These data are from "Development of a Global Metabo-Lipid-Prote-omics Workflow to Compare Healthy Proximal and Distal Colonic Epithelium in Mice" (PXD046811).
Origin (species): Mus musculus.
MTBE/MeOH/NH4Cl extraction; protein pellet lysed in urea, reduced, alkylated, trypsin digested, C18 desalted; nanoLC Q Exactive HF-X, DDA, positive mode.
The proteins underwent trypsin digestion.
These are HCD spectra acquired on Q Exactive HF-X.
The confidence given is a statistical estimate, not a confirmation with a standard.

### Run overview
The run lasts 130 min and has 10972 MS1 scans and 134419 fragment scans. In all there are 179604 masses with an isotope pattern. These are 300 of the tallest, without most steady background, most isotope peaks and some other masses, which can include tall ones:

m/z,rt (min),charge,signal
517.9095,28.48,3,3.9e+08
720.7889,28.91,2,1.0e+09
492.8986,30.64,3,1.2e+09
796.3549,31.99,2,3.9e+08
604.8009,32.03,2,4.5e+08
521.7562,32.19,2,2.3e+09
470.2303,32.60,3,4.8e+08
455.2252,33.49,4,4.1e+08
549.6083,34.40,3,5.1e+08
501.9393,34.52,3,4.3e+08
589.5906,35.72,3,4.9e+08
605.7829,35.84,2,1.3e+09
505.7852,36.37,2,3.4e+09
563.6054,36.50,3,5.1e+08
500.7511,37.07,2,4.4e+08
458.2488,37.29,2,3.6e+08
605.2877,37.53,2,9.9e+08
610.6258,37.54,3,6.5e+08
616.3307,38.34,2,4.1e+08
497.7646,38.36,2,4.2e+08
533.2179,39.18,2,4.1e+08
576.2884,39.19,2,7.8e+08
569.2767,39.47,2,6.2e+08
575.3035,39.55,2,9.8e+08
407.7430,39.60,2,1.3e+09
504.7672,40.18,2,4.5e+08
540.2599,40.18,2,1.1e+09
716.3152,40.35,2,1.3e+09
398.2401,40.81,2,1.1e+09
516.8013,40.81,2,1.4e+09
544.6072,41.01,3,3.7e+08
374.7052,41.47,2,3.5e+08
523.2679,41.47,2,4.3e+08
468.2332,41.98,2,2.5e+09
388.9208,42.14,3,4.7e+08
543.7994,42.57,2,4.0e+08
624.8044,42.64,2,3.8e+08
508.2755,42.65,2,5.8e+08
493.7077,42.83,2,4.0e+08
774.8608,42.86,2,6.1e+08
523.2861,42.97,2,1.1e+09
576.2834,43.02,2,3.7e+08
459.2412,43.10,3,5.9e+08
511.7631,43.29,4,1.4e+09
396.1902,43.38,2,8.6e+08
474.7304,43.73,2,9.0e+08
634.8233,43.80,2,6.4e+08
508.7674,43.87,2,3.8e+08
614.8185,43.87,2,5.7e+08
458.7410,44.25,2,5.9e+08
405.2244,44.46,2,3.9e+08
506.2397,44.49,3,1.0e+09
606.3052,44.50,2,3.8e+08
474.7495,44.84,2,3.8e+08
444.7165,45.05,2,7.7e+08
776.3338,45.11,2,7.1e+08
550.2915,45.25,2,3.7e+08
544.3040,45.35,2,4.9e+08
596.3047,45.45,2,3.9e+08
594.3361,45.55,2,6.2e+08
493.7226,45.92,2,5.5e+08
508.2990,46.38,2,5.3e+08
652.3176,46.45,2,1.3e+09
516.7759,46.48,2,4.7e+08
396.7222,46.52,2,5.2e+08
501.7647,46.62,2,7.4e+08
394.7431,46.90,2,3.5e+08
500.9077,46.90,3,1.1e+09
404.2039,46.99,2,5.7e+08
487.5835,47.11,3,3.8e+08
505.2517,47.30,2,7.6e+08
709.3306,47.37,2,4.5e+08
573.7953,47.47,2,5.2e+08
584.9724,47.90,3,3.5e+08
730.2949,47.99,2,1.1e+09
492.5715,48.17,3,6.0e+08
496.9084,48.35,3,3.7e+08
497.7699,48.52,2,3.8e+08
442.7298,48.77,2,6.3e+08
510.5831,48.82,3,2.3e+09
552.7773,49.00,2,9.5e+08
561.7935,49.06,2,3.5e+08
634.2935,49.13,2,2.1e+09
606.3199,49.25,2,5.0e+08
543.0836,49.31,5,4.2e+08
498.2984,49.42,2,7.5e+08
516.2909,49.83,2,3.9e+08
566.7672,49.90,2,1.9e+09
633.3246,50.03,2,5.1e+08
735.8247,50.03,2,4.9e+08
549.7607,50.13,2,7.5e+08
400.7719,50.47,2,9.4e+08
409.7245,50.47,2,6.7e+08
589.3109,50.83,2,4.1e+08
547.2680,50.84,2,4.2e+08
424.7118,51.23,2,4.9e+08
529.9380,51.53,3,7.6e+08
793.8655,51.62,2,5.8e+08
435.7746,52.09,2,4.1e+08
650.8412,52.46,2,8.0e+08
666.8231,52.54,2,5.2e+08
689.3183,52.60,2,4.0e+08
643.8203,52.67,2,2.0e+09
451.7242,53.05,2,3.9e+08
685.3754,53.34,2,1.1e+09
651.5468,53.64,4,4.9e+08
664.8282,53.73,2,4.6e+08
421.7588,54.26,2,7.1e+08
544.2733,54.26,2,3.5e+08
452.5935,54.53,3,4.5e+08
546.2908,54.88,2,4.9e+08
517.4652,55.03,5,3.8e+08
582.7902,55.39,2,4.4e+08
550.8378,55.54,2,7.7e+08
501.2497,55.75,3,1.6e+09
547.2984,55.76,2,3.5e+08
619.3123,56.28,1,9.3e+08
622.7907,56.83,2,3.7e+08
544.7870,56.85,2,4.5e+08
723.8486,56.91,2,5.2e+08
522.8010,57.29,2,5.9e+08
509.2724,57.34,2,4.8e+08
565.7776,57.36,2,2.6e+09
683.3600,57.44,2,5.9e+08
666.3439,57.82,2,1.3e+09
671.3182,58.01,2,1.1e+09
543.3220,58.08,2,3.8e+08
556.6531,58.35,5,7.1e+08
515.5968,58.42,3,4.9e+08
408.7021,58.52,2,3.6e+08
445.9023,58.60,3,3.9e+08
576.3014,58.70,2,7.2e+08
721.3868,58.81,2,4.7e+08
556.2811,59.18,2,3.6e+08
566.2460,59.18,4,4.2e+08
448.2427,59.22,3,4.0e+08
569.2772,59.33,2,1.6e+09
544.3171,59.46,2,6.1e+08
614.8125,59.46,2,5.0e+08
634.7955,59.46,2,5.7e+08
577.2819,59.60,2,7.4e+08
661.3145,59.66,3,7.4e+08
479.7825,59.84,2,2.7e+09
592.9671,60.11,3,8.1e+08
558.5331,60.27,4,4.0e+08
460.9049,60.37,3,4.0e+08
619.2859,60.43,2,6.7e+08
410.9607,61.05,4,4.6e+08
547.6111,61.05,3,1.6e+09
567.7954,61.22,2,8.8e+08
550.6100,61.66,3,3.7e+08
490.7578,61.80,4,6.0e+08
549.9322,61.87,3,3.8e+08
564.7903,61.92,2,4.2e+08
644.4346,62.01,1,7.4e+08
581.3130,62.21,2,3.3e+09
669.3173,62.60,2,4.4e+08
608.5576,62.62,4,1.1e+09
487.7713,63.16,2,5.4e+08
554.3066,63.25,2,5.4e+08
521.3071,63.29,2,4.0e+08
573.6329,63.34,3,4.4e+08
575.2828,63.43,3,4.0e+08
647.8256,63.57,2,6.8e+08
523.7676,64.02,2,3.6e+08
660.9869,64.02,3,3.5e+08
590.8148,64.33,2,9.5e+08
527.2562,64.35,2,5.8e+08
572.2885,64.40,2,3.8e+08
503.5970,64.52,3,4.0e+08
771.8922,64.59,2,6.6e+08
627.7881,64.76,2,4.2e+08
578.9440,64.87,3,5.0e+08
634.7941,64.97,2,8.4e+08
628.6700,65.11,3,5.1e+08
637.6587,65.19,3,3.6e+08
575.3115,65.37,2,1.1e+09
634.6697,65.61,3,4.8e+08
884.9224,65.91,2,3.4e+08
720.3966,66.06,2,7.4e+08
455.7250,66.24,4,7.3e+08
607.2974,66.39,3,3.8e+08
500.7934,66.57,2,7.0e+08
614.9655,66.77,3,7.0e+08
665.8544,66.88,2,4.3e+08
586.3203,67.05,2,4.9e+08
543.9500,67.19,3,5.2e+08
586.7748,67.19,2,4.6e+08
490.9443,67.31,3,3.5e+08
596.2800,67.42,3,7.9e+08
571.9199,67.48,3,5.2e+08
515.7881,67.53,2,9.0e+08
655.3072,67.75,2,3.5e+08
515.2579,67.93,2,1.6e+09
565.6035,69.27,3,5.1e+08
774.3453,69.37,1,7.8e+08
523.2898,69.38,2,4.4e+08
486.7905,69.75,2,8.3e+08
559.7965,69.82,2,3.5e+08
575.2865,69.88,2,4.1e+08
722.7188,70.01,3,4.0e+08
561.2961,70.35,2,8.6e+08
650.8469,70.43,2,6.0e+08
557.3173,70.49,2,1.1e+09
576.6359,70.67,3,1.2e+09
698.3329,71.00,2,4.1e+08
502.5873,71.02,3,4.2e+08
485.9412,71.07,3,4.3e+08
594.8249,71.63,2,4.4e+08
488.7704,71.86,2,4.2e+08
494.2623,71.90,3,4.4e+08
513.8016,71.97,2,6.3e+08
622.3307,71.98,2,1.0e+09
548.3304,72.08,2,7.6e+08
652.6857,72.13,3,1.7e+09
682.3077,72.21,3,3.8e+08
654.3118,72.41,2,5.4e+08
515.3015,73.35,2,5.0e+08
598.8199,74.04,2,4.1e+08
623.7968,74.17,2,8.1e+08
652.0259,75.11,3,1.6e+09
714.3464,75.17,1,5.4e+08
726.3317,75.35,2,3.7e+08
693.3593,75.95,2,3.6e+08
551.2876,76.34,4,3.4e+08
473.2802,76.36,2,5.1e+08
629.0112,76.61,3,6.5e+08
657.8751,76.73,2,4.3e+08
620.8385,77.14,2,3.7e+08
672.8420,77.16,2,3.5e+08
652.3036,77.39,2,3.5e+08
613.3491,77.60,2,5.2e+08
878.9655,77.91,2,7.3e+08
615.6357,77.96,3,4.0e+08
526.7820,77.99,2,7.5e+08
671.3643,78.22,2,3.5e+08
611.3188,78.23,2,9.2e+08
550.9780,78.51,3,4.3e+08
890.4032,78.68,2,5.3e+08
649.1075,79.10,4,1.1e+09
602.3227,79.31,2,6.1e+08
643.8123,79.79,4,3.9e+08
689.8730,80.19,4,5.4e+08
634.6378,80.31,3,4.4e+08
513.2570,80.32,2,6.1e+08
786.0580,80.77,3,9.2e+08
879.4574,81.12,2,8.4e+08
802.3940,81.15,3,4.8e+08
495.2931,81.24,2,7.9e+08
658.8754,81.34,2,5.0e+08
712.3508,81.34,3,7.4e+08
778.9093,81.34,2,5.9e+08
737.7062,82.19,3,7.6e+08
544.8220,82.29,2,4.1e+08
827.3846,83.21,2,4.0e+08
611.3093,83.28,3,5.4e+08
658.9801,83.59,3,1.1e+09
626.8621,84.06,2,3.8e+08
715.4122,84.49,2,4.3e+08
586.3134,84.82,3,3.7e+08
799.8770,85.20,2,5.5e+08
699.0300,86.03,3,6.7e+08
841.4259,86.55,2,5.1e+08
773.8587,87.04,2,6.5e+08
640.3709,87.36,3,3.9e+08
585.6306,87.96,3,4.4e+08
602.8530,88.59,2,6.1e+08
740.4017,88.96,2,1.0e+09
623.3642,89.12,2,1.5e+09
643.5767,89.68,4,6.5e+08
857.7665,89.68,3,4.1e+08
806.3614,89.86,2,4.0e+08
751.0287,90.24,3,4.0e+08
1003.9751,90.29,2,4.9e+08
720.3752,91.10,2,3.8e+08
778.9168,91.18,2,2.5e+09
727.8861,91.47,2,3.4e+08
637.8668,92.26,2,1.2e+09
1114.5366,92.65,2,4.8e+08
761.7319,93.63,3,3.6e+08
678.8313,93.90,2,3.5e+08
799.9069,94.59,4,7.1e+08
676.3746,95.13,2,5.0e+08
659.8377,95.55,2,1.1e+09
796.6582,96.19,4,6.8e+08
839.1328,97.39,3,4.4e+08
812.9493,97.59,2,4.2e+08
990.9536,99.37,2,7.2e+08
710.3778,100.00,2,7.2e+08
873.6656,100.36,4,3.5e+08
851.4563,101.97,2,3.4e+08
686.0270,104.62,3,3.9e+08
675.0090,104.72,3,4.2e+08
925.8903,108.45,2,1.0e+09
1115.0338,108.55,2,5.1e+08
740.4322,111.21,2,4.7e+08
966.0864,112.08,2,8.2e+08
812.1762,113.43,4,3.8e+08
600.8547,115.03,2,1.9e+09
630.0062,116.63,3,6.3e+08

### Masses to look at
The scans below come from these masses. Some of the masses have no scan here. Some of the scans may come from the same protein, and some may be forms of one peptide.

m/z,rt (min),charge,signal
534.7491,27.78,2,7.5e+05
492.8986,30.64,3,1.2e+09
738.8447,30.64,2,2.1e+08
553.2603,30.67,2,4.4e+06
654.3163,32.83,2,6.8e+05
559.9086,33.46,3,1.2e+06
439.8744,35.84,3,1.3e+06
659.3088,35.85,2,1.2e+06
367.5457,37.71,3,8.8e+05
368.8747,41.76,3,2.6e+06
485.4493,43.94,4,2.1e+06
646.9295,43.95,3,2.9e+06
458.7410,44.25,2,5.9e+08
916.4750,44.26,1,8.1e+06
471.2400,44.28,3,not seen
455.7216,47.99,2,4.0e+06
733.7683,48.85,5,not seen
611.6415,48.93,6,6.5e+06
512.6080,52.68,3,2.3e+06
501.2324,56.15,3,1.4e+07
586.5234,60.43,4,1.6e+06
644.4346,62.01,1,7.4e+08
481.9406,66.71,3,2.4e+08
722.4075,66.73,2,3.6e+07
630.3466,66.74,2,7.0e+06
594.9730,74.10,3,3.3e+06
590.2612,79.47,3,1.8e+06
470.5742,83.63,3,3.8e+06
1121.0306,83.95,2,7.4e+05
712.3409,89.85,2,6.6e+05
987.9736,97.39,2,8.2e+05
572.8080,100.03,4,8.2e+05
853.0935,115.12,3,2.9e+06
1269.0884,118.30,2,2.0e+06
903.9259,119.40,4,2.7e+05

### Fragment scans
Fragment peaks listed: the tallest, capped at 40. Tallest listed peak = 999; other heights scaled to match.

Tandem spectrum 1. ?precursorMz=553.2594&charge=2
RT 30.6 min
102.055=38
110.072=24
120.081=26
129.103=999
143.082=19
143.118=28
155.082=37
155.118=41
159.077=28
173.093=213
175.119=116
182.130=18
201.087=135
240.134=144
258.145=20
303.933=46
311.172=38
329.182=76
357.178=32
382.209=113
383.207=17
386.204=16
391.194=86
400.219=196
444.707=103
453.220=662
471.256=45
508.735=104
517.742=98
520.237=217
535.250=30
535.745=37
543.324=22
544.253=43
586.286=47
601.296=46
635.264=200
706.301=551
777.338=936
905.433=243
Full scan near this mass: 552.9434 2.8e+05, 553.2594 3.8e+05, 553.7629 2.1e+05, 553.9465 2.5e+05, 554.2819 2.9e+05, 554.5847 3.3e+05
Sequence: AEKAADESER (prob. 99%)
Fragment ions: y7 (777.338), y8++ (453.220), y6 (706.301), y8 (905.433), y4 (520.237), a2 (173.093), y5 (635.264), b4 (400.219), internal EK-H2O (240.134), b2 (201.087), y1 (175.119), b4-H2O (382.209), y9-H2O++ (508.735), y8-NH3++ (444.707), y9++ (517.742), y3 (391.194), b3 (329.182), b6 (586.286), b5 (471.256), p-H2O++ (544.253), imm. E (102.055), b3-H2O (311.172), internal EK (258.145), internal AA (143.082), internal KAAD (386.204)

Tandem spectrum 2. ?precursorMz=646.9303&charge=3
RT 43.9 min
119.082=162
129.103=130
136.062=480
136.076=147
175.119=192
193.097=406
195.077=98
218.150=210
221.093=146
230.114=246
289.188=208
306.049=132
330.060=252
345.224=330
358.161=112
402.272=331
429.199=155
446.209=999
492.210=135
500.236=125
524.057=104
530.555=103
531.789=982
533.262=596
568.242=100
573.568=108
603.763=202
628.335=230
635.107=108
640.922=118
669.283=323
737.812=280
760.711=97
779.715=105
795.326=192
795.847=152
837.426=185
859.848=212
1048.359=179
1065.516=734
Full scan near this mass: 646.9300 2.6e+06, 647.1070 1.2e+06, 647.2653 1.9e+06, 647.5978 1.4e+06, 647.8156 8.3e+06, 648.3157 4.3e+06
Sequence: GYEDHMAEDC[Carbamidomethyl]RDDIGR (prob. 99%)
Fragment ions: y7++ (446.209), a2 (193.097), y3 (345.224), y11++ (669.283), y12++ (737.812), y14++ (859.848), y10++ (603.763), y1 (175.119), y13++ (795.326), b9 (1048.359), imm. Y (136.076), b2 (221.093), p-H2O+++ (640.922), y14+++ (573.568), y13+++ (530.555), y9++ (568.242)

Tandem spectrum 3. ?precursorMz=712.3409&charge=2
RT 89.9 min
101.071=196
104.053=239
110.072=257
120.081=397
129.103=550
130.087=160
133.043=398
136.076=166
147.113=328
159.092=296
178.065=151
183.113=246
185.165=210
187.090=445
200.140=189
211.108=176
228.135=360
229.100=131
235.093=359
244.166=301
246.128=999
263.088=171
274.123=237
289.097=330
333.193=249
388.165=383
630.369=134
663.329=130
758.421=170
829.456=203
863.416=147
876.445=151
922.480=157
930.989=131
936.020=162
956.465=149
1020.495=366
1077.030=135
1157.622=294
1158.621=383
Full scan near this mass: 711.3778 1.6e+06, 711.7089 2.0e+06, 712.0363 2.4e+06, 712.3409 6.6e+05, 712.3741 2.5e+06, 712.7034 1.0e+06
Sequence: not identified

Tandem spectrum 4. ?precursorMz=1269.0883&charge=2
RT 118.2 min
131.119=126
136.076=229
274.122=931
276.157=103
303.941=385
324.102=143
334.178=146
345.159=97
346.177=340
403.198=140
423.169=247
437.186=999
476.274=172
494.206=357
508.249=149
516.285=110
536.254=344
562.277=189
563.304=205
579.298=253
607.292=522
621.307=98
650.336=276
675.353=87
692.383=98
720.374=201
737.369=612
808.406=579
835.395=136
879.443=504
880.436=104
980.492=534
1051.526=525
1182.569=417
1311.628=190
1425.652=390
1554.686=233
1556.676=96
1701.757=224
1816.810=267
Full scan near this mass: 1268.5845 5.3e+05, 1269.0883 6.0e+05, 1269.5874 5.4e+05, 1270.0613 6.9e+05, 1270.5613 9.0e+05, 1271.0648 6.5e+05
Sequence: no confident match

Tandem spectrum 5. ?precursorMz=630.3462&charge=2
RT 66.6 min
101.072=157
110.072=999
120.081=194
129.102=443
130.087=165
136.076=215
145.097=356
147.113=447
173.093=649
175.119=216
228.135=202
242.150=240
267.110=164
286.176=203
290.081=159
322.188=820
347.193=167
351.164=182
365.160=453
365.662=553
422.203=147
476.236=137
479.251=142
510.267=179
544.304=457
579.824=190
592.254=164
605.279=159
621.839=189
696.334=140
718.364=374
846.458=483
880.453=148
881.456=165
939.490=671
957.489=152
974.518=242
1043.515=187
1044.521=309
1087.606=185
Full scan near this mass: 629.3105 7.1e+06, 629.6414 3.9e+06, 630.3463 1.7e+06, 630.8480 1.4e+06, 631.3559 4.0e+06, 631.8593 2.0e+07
Sequence: TALQKLEEAEK (prob. 99%)
Fragment ions: b2 (173.093), y7 (846.458), y9++ (544.304), y1 (147.113), y1-H2O (129.102), y6 (718.364), a2 (145.097), y8 (974.518), b3 (286.176), y10++ (579.824), p-NH3++ (621.839), y9 (1087.606), y3 (347.193), y1-NH3 (130.087), y5 (605.279), imm. Q (101.072), y8-NH3 (957.489), y8-NH3++ (479.251), y4 (476.236)

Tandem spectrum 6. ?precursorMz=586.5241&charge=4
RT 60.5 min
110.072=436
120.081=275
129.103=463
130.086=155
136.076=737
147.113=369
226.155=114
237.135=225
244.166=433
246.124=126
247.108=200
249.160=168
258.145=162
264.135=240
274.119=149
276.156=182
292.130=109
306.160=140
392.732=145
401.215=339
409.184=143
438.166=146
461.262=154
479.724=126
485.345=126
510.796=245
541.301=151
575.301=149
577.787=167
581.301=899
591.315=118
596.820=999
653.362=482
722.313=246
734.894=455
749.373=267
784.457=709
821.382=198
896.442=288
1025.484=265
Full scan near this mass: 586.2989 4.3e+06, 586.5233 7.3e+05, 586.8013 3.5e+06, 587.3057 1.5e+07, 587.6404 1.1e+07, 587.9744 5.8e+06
Sequence: HVLIHTGEKPFEC[Carbamidomethyl]DVC[Carbamidomethyl]DMR (prob. 45%)
Fragment ions: imm. H (110.072), imm. F (120.081), b2 (237.135), y2 (306.160)

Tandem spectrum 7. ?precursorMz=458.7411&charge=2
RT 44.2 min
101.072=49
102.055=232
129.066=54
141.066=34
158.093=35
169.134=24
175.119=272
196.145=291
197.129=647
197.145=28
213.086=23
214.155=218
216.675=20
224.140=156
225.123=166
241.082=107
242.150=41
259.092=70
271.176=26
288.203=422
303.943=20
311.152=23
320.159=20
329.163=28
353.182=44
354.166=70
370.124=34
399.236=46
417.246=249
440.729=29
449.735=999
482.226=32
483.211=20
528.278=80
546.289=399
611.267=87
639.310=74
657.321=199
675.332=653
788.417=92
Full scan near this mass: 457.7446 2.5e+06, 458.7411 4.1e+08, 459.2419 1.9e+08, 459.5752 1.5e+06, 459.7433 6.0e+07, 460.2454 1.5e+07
Sequence: QLEEELR (prob. 99%)
Fragment ions: p-H2O++ (449.735), y5 (675.332), y2 (288.203), y4 (546.289), y1 (175.119), y3 (417.246), imm. E (102.055), a2 (214.155), y5-H2O (657.321), b2-NH3 (225.123), b2-H2O (224.140), internal EE-H2O (241.082), y6 (788.417), b5-H2O (611.267), y4-H2O (528.278), b3-NH3 (354.166), internal EE (259.092), a1 (101.072), y3-H2O (399.236), b3-H2O (353.182), b2 (242.150), y1-NH3 (158.093), b4-H2O (482.226), y5-H2O++ (329.163), y2-NH3 (271.176), b4-NH3 (483.211)

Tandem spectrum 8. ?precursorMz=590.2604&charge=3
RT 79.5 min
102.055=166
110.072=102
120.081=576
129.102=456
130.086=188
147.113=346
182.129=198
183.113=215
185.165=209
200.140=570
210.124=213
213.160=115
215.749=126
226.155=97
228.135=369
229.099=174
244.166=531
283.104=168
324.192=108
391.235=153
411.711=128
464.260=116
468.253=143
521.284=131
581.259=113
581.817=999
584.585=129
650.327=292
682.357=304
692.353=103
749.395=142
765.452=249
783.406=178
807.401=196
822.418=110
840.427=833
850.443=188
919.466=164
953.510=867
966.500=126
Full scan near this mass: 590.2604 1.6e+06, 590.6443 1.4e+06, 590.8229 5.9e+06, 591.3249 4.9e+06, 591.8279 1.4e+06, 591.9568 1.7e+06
Sequence: C[Pyro-carbamidomethyl]LFNHKFEESMSEK (prob. 35%)
Fragment ions: imm. F (120.081), y1-H2O (129.102), y1 (147.113), y1-NH3 (130.086), a2 (229.099), imm. E (102.055), p-NH3+++ (584.585), y5 (581.259), imm. H (110.072)

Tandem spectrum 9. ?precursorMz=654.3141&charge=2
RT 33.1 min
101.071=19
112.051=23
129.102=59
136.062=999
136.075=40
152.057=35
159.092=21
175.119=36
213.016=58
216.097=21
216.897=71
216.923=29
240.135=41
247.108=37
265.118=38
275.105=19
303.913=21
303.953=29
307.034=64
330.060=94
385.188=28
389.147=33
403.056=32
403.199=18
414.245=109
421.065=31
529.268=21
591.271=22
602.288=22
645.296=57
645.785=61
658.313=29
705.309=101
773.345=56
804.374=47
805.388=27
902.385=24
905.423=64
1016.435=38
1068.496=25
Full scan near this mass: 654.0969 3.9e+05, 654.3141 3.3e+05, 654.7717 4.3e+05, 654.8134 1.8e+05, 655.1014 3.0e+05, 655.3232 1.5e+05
Sequence: [Gln->pyro-Glu]-QKYTVNQC[Carbamidomethyl]QR (prob. 99%)
Fragment ions: y5 (705.309), y7 (905.423), p-H2O++ (645.296), y6 (804.374), b2 (240.135), imm. Y (136.075), y1 (175.119), b3-H2O (385.188), y8 (1068.496), y4 (591.271), imm. Q (101.071), b3 (403.199)
Probably co-isolated: EYNEDEDPAAR (2+), giving y4 (414.245), y6 (658.313), y7 (773.345), y8 (902.385), y9 (1016.435)

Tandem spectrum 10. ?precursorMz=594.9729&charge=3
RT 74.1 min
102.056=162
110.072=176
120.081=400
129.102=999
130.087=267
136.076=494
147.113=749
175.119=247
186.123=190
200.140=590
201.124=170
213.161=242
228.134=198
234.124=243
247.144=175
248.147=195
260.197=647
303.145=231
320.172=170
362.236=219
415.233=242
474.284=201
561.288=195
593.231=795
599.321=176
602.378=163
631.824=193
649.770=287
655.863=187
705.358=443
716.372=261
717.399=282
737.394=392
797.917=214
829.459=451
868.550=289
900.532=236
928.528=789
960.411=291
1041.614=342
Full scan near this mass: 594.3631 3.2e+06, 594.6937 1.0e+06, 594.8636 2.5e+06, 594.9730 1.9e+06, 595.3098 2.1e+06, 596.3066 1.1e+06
Sequence: TSGKFSSEELDKLWR (prob. 99%)
Fragment ions: y11++ (705.358), imm. F (120.081), y5 (717.399), y1 (175.119), y13++ (797.917), y3 (474.284), y14+++ (561.288), y10++ (631.824), y4 (602.378), imm. E (102.056)

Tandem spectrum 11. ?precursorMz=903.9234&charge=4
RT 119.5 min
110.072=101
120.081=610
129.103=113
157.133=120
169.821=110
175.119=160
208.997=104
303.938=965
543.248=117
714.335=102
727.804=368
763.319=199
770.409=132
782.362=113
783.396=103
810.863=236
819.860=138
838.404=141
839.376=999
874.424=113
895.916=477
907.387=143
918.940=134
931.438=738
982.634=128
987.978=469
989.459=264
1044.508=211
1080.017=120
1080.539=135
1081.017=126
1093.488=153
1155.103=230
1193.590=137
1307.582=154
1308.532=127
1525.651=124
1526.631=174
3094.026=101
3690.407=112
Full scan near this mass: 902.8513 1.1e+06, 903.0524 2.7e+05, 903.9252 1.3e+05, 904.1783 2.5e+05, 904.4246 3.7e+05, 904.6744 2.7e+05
Sequence: GPSTEATDFTEGNFAILALGGGYLHWGHFEMMR (prob. 90%)
Fragment ions: y14++ (839.376), y16++ (931.438), imm. F (120.081), y15++ (895.916), y17++ (987.978), y13++ (810.863), y18++ (1044.508), y1 (175.119), y8 (1093.488), y7 (907.387), b15 (1525.651), y19++ (1080.017), b6 (543.248), y12++ (782.362), imm. H (110.072)

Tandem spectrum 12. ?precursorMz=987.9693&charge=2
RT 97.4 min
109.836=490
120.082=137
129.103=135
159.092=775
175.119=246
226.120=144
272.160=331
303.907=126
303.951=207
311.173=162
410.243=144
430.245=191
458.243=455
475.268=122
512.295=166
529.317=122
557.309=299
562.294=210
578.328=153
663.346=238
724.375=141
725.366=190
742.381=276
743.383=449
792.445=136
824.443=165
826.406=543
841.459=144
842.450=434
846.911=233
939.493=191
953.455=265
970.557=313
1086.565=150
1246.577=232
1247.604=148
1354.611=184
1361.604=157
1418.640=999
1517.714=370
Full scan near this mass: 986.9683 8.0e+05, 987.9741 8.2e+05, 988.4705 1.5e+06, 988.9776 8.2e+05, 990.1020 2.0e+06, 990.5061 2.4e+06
Sequence: TGLWVGDC[Carbamidomethyl]FIYTSSVNR (prob. 99%)
Fragment ions: y12 (1418.640), imm. W (159.092), y7 (826.406), b4 (458.243), y13 (1517.714), b3 (272.160), b5 (557.309), y1 (175.119), y6 (663.346), y10 (1246.577), y5 (562.294), a4 (430.245), y8 (939.493), y11 (1361.604), y9 (1086.565), imm. F (120.082), a5 (529.317), y4 (475.268)

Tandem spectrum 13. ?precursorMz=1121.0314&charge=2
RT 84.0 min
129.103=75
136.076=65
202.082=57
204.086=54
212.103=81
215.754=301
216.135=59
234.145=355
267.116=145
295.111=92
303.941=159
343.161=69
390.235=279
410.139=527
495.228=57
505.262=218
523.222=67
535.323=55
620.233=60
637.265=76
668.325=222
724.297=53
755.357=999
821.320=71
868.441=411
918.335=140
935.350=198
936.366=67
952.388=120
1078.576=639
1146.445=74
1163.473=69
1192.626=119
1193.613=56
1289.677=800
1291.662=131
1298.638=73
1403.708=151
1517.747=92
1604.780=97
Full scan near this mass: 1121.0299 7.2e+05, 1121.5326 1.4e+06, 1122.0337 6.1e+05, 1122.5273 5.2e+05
Sequence: MYDLNSNNPNPIISYDGVSK (prob. 99%)
Fragment ions: y7 (755.357), y12 (1289.677), y10 (1078.576), b3 (410.139), y8 (868.441), y2 (234.145), y4 (390.235), y6 (668.325), y5 (505.262), b8-NH3 (935.350), y13 (1403.708), a2 (267.116), b8 (952.388), y11 (1192.626), y15 (1604.780), b2 (295.111), y14 (1517.747), internal NP (212.103), b5 (637.265), y1-H2O (129.103), b10-NH3 (1146.445), b7-NH3 (821.320), internal DLN (343.161), b10 (1163.473), b4 (523.222), imm. Y (136.076), b5-NH3 (620.233), y2-H2O (216.135), a4 (495.228), internal NS (202.082), internal PNPII (535.323), b6 (724.297)

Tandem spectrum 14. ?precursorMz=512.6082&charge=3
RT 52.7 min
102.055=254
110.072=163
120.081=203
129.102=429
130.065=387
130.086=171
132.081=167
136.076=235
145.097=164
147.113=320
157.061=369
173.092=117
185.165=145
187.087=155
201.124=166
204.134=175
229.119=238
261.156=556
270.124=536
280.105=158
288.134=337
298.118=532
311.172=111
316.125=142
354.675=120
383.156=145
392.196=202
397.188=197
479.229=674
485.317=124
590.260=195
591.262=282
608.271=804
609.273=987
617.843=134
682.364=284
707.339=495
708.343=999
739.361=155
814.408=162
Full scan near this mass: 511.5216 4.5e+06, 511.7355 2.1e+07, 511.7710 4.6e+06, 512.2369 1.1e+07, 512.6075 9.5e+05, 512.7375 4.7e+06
Sequence: ATEQREPSLYTIK (prob. 90%)
Fragment ions: y1-H2O (129.102), y1 (147.113), y11++ (682.364), imm. E (102.055), imm. Y (136.076), y1-NH3 (130.086), a2 (145.097), y10++ (617.843), b2 (173.092)
Probably co-isolated: EWVESMGGK (2+), giving y2 (204.134), y3 (261.156), y4 (392.196), y5 (479.229), y6 (608.271), y7 (707.339)

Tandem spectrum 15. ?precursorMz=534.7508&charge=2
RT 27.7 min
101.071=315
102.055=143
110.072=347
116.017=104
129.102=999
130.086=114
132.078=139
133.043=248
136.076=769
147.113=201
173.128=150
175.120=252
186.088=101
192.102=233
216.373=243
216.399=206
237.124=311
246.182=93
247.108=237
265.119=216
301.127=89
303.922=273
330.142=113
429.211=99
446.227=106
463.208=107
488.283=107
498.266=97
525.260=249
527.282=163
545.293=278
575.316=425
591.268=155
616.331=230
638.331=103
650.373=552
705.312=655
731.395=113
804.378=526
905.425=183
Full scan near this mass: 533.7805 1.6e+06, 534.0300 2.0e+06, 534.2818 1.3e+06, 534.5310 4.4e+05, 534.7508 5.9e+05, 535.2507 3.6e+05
Relative to scan 9, the neutral mass is about 239.13 Da lighter. Shared peaks include that scan's y1, y4, y5, y6 and y7.
Sequence: YTVNQC[Carbamidomethyl]QR (prob. 99%)
Fragment ions: imm. Y (136.076), y5 (705.312), y6 (804.378), imm. Q (101.071), a2 (237.124), y1 (175.120), imm. C(cam) (133.043), b2-H2O (247.108), b2 (265.119), y7 (905.425), y4 (591.268), y3 (463.208)
Probably co-isolated: KTDTVANQGTKQEGVSNQVK (4+), giving y1 (147.113), y2 (246.182), b4 (446.227), y4 (488.283), b5 (545.293), y5 (575.316), b6 (616.331)

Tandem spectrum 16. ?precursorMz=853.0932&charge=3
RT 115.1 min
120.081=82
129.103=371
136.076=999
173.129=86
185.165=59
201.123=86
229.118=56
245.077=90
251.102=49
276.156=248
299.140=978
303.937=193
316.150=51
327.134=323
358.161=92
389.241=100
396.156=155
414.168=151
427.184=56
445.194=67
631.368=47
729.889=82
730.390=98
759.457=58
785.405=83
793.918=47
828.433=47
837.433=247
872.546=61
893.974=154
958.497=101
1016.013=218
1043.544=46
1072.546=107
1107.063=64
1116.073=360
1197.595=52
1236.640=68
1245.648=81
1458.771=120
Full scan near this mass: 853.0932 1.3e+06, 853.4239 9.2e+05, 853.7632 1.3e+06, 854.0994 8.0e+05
Sequence: YYSLDELSQGGVEEDLKELLKE (prob. 99%)
Fragment ions: imm. Y (136.076), a2 (299.140), y20++ (1116.073), b2 (327.134), y2 (276.156), y15++ (837.433), y18++ (1016.013), b3-H2O (396.156), y16++ (893.974), b3 (414.168), y13 (1458.771), y19++ (1072.546), y17++ (958.497), y3 (389.241), y13++ isotope (730.390), internal LDE (358.161), internal DE (245.077), internal SL (201.123), internal SL-CO (173.129), y14-NH3++ (785.405), y13++ (729.889), y10 (1245.648), internal SLDE (445.194), y20-H2O++ (1107.063), y7 (872.546), y6 (759.457), internal LD (229.118), y21++ (1197.595), internal SLD (316.150), internal YS (251.102), y5 (631.368), y14++ (793.918), y15-H2O++ (828.433)

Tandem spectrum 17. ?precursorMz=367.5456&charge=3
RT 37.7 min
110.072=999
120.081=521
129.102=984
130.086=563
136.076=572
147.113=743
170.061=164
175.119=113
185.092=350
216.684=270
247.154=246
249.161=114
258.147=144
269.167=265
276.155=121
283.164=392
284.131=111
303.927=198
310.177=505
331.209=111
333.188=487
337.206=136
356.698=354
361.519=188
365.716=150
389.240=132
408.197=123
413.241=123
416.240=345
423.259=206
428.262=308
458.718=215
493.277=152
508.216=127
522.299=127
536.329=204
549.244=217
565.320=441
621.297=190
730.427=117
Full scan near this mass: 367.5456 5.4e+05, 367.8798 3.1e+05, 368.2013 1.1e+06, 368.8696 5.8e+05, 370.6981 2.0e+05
Sequence: TRVAHFLEK (prob. 99%)
Fragment ions: imm. H (110.072), y1-H2O (129.102), y1 (147.113), y1-NH3 (130.086), imm. F (120.081), b5 (565.320), b5++ (283.164), b6++ (356.698), b4 (428.262), y2-H2O (258.147), y3 (389.240), b7++ (413.241), y2 (276.155)

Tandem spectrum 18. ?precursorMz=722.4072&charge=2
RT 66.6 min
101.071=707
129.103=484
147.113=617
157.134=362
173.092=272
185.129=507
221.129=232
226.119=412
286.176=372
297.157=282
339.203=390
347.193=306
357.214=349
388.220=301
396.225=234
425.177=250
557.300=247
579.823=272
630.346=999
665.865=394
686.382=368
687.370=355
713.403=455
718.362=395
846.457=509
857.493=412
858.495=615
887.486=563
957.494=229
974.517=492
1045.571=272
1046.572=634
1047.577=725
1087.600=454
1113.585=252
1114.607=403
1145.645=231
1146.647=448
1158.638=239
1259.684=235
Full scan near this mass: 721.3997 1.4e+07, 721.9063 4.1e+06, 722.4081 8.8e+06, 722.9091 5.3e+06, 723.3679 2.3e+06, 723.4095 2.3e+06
Relative to scan 5, this peptide measures about 184.12 Da heavier. The two peak together, so the shorter may have broken off the longer in the ion source. Recurring here: scan 5's y1, y3, y6, y7, y8, y9 and y10++. Moved by the same mass: scan 5's b2 to 357.214 (b4 here).
Sequence: LATALQKLEEAEK (prob. 99%)
Fragment ions: y11++ (630.346), imm. Q (101.071), y1 (147.113), y7 (846.457), b2 (185.129), y8 (974.517), y1-H2O (129.103), p-H2O++ (713.403), y9 (1087.600), y6 (718.362), y12++ (665.865), b4-H2O (339.203), b3 (286.176), a2 (157.134), b4 (357.214), y3 (347.193), y10++ (579.823), internal AT (173.092), y10 (1158.638), y11 (1259.684), y8-NH3 (957.494)
Probably co-isolated: EAGAGGLSIAVEGPSK (2+), giving y4 (388.220), y7 (687.370), y9 (887.486), y12 (1114.607)

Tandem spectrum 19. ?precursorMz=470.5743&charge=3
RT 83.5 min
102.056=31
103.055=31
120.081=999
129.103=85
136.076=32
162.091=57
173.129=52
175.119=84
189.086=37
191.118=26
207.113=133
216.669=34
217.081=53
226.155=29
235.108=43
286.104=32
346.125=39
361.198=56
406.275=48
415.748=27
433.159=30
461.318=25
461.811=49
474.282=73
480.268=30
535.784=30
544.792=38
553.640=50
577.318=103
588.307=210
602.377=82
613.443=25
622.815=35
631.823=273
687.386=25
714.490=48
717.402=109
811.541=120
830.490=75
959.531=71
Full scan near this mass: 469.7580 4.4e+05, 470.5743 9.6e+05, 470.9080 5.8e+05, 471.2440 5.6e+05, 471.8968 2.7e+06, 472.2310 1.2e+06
Compared with scan 10, the neutral mass is about 373.20 Da lighter. The peaks in common include that scan's y1, y3, y4, y5 and y10++.
Sequence: FSSEELDKLWR (prob. 99%)
Fragment ions: imm. F (120.081), y10++ (631.823), y9++ (588.307), a2 (207.113), y5 (717.402), y1 (175.119), y4 (602.377), y6 (830.490), y3 (474.282), y7 (959.531), y2 (361.198), internal SE (217.081), b2 (235.108), internal SEE (346.125), y8++ (544.792), internal SE-CO (189.086), y10-H2O++ (622.815), imm. E (102.056), y7++ (480.268), y8-H2O++ (535.784), internal SSEE (433.159), y6++ (415.748)

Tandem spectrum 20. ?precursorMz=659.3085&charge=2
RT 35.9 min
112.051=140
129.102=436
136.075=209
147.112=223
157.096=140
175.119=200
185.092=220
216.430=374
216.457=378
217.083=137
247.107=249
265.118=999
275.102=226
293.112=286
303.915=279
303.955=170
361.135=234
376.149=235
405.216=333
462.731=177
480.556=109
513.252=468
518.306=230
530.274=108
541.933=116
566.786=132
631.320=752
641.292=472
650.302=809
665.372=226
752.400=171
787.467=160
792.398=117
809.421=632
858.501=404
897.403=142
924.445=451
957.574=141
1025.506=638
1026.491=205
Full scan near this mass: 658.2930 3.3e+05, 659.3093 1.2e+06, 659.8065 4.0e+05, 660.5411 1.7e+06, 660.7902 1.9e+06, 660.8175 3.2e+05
Sequence: EYTDGSFTNRK (prob. 99%)
Fragment ions: a2 (265.118), p-H2O++ (650.302), y9 (1025.506), y7 (809.421), y9++ (513.252), y8 (924.445), y1-H2O (129.102), y7++ (405.216), b2 (293.112), b3-H2O (376.149), internal TDGS (361.135), y4 (518.306), b2-H2O (275.102), y5 (665.372), y1 (147.112), imm. Y (136.075), y8++ (462.731), y6 (752.400), internal TD (217.083), y7-NH3 (792.398)

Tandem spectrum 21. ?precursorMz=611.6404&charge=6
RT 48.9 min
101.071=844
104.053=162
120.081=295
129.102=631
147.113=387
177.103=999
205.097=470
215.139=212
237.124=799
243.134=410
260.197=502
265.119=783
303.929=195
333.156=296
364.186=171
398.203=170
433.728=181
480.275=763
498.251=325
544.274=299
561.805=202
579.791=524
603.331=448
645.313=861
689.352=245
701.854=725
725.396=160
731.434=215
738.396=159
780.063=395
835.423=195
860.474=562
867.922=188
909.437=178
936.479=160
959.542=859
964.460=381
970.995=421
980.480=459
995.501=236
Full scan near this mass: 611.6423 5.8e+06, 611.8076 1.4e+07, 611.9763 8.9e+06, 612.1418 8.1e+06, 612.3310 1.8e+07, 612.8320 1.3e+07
Sequence: GFQPSRPTAQQEPDGKPASSPVIMASQTTHKEEK (prob. 90%)
Fragment ions: a2 (177.103), y11++ (645.313), imm. Q (101.071), y12++ (701.854), y1-H2O (129.102), y10++ (579.791), b2 (205.097), y18++ (970.995), y22+++ (780.063), y1 (147.113), y9++ (544.274), b3 (333.156), imm. F (120.081), internal PTAQ (398.203), imm. M (104.053)
Probably co-isolated: TYVEKVDELK (2+), giving y2 (260.197), b2 (265.119), b3 (364.186), y5 (603.331), y6 (731.434), b7 (835.423), y7 (860.474), y8 (959.542), b8 (964.460)

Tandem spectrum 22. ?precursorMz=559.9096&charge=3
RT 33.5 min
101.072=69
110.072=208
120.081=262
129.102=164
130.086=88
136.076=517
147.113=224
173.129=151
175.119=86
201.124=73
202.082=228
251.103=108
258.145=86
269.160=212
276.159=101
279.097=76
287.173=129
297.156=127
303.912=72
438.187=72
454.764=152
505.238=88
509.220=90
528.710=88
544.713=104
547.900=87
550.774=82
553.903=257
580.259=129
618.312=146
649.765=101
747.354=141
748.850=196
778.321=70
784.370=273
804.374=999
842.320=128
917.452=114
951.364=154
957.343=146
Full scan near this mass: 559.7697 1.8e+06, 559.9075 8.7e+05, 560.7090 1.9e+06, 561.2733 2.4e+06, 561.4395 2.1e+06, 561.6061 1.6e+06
Sequence: QSFQVHSDEDNSER (prob. 90%)
Fragment ions: imm. F (120.081), p-H2O+++ (553.903), imm. H (110.072), y8 (951.364), y9++ (544.713), y11-NH3++ (649.765), y4 (505.238), y1 (175.119), a1 (101.072)
Probably co-isolated: YDDM[Oxidation]AAC[Carbamidomethyl]MK (2+), giving y1 (147.113), b2 (279.097), y3 (438.187), y4 (509.220), y5 (580.259), y7 (842.320), y8 (957.343)

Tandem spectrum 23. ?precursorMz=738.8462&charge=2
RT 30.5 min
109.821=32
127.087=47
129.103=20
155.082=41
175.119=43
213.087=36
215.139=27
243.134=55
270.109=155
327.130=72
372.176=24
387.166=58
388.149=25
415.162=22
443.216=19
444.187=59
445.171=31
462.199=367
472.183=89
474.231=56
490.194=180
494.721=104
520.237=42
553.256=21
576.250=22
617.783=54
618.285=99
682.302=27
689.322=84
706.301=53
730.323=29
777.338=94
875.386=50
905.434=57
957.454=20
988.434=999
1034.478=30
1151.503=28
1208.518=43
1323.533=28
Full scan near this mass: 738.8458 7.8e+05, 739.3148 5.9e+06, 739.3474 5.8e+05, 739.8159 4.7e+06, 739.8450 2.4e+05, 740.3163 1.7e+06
Against scan 1, the neutral mass is about 371.17 Da heavier. The two peak together, so the shorter may have broken off the longer in the ion source. Recurring here: scan 1's y1, y4, y6, y7 and y8. Shifted by that mass: that scan's b6 to 957.454 (b9 here).
Sequence: LEEAEKAADESER (prob. 99%)
Fragment ions: y7 (777.338), y8 (905.434), b2 (243.134), y11++ (617.783), y6 (706.301), y1 (175.119), y4 (520.237), y9 (1034.478), y12++ (682.302), a2 (215.139), b3 (372.176), y10++ (553.256), b9 (957.454), b4 (443.216)

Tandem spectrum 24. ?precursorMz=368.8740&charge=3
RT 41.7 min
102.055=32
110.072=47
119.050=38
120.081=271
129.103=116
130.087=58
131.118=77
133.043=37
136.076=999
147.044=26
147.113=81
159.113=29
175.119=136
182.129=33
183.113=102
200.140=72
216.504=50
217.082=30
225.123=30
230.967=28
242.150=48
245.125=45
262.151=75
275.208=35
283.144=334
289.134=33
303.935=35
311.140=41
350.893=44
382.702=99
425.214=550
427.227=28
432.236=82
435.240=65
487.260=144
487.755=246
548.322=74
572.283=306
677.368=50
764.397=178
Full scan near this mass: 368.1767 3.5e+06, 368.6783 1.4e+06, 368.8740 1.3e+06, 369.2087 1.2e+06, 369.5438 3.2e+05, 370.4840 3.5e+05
Sequence: IQVSELC[Carbamidomethyl]KK (prob. 99%)
Fragment ions: y8-NH3++ (487.755), y6 (764.397), y8-H2O++ (487.260), y1-H2O (129.103), y6++ (382.702), y7++ (432.236), y1 (147.113), y4 (548.322), y3 (435.240), y1-NH3 (130.087), y5 (677.368), b2 (242.150), imm. C(cam) (133.043), y2 (275.208), imm. E (102.055), b2-NH3 (225.123)

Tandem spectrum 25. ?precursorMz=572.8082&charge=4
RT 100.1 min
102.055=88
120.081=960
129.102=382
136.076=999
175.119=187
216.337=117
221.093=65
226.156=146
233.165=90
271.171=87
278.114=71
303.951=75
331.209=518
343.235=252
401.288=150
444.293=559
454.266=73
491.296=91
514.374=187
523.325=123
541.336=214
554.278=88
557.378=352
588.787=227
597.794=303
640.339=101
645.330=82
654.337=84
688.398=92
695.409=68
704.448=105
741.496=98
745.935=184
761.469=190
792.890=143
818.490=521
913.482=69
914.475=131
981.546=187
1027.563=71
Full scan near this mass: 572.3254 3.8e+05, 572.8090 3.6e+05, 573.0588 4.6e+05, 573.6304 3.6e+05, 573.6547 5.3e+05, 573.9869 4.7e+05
Sequence: KSFKPDFGAESIYGGFLLGVR (prob. 99%)
Fragment ions: imm. Y (136.076), imm. F (120.081), y4 (444.293), y8 (818.490), y3 (331.209), y5 (557.378), b11++ (597.794), b11-H2O++ (588.787), y7 (761.469), y9 (981.546), y1 (175.119), internal KP (226.156), b15++ (792.890), y6 (704.448), b4 (491.296), b10++ (554.278), imm. E (102.055), b12++ (654.337), b12-H2O++ (645.330), internal YGG (278.114), internal YG (221.093)

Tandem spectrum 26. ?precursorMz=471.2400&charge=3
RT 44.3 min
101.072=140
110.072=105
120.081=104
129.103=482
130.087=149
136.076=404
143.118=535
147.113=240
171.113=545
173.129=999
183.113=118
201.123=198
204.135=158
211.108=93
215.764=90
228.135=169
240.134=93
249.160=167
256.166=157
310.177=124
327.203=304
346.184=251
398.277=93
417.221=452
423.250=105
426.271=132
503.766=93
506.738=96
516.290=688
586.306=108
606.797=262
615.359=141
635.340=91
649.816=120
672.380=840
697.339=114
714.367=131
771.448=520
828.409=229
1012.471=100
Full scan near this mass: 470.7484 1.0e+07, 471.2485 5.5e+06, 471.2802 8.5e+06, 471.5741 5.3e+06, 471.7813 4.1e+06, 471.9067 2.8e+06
Sequence: LYEKENPDIYK (prob. 90%)
Fragment ions: y1-H2O (129.103), imm. Y (136.076), y1 (147.113), a2 (249.160), y1-NH3 (130.087), y2 (310.177), y10++ (649.816), y8++ (503.766), y5 (635.340)
Probably co-isolated: AVVGVVAGGGR (2+), giving b2 (171.113), b4 (327.203), y4 (346.184), y5 (417.221), b5 (426.271), y6 (516.290), y7 (615.359), y8 (672.380), y9 (771.448)

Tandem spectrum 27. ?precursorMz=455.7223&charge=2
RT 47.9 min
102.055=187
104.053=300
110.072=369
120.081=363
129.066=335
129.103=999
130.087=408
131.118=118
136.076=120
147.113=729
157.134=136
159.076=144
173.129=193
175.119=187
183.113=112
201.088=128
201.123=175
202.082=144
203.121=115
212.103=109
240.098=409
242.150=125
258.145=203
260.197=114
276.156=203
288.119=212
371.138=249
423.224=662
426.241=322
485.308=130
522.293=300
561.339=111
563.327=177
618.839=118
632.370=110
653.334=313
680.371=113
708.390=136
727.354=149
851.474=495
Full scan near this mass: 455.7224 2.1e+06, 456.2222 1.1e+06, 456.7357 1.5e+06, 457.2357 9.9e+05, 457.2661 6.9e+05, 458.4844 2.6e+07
Sequence: EQMVFEK (prob. 99%)
Fragment ions: y1-H2O (129.103), y1 (147.113), y3 (423.224), b2-H2O (240.098), y1-NH3 (130.087), imm. F (120.081), y5 (653.334), y4 (522.293), imm. M (104.053), b3-H2O (371.138), y2-H2O (258.145), y2 (276.156), a1 (102.055)

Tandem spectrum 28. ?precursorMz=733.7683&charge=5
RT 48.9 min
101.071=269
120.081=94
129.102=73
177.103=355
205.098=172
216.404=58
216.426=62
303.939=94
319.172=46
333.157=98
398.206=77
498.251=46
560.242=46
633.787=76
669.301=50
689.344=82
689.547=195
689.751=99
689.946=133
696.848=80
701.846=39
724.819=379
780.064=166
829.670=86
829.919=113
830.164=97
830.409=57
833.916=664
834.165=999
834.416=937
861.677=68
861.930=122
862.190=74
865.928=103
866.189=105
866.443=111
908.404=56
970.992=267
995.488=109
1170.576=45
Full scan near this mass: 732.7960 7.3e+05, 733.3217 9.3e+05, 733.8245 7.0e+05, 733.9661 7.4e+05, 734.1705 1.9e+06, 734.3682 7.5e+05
The same neutral mass as scan 21, at another charge and at about the same time. Shared peaks include that scan's b2, b3, y18++ and y22+++.
Sequence: GFQPSRPTAQQEPDGKPASSPVIMASQTTHKEEK (prob. 60%)
Fragment ions: a2 (177.103), imm. Q (101.071), y18++ (970.992), b2 (205.098), y22+++ (780.064), b3 (333.157), imm. F (120.081), internal PTAQ (398.206), y1-H2O (129.102)

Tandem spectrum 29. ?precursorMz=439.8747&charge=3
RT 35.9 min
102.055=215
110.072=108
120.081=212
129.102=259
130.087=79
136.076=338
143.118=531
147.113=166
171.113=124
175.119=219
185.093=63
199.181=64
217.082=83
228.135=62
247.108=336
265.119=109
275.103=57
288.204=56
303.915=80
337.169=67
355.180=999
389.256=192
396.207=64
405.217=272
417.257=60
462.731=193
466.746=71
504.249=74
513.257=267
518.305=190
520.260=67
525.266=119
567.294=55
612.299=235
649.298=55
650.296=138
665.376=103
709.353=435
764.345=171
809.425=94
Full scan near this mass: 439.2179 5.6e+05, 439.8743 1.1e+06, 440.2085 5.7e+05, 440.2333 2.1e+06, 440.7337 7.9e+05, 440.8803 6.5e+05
The same neutral mass as scan 20, in a different charge state and at about the same time. Recurring here: that scan's y1, y4, y5, y7, y7++, y8++ and y9++.
Sequence: EYTDGSFTNRK (prob. 99%)
Fragment ions: imm. Y (136.076), y7++ (405.217), y9++ (513.257), y1-H2O (129.102), a1 (102.055), imm. F (120.081), y8++ (462.731), y4 (518.305), y1 (147.113), a2 (265.119), y5 (665.376), y7 (809.425), y1-NH3 (130.087), y9-H2O++ (504.249), y3 (417.257), b2-H2O (275.103)

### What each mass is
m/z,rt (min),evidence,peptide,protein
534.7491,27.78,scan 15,YTVNQC[Carbamidomethyl]QR,Cp
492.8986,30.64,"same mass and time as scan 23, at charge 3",LEEAEKAADESER,Tpm1 (or a close relative)
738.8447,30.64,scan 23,LEEAEKAADESER,Tpm1 (or a close relative)
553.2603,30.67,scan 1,AEKAADESER,Tpm1 (or a close relative)
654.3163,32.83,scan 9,[Gln->pyro-Glu]-QKYTVNQC[Carbamidomethyl]QR,Cp
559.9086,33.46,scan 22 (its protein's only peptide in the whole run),QSFQVHSDEDNSER,Lyrm9 (rests on one peptide)
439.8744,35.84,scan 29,EYTDGSFTNRK,Cp
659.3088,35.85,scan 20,EYTDGSFTNRK,Cp
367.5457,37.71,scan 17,TRVAHFLEK,Copb2
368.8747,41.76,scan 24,IQVSELC[Carbamidomethyl]KK,Glg1
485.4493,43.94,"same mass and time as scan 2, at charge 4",GYEDHMAEDC[Carbamidomethyl]RDDIGR,Elavl1
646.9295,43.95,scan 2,GYEDHMAEDC[Carbamidomethyl]RDDIGR,Elavl1
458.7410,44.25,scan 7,QLEEELR,a variant or close relative of Tpm1
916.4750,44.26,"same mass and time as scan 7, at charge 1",QLEEELR,a variant or close relative of Tpm1
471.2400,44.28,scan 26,LYEKENPDIYK,Wbp11
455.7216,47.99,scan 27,EQMVFEK,Copz2
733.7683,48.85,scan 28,GFQPSRPTAQQEPDGKPASSPVIMASQTTHKEEK (uncertain),"Copb2, if the peptide is right"
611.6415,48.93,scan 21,GFQPSRPTAQQEPDGKPASSPVIMASQTTHKEEK,Copb2
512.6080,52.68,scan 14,ATEQREPSLYTIK,Copz2
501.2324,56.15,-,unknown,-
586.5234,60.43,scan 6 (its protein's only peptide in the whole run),HVLIHTGEKPFEC[Carbamidomethyl]DVC[Carbamidomethyl]DMR (only a guess),"Znf740, if the peptide is right (rests on one peptide)"
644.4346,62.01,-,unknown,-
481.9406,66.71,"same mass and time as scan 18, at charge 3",LATALQKLEEAEK,Tpm1 (or a close relative)
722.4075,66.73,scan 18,LATALQKLEEAEK,Tpm1 (or a close relative)
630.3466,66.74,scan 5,TALQKLEEAEK,Tpm1 (or a close relative)
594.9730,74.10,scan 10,TSGKFSSEELDKLWR,Lrpap1
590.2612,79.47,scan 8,C[Pyro-carbamidomethyl]LFNHKFEESMSEK (only a guess),"Glg1, if the peptide is right"
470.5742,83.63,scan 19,FSSEELDKLWR,Lrpap1
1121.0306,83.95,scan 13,MYDLNSNNPNPIISYDGVSK,Mlst8
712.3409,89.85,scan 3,unknown,-
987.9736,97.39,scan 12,TGLWVGDC[Carbamidomethyl]FIYTSSVNR,Copb2
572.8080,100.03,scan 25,KSFKPDFGAESIYGGFLLGVR,Copb2
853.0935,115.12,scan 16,YYSLDELSQGGVEEDLKELLKE,Cpped1
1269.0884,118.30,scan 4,unknown,-
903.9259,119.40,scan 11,GPSTEATDFTEGNFAILALGGGYLHWGHFEMMR,Mrpl16

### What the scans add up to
- Scans 1, 5, 7, 18 and 23: 5 peptides of Tropomyosin alpha-1 chain (Tpm1, P58771) or of its close relatives.
- Scans 9, 15, 20 and 29: 3 peptides of Ceruloplasmin (Cp, Q61147). These scans cover residues 426-436 and 706-715 of its 1061 residues.
- Scans 10 and 19: 2 peptides of Alpha-2-macroglobulin receptor-associated protein (Lrpap1, P55302). These scans cover residues 163-177 of its 360 residues.
- Scans 12, 17, 21 and 25: 4 peptides of Coatomer subunit beta' (Copb2, O55029). These scans cover residues 422-442, 526-542, 619-627 and 841-874 of its 905 residues. Scan 28 may belong here too.
- Scans 14 and 27: 2 peptides of Coatomer subunit zeta-2 (Copz2, Q9JHH9). These scans cover residues 30-42 and 68-74 of its 205 residues.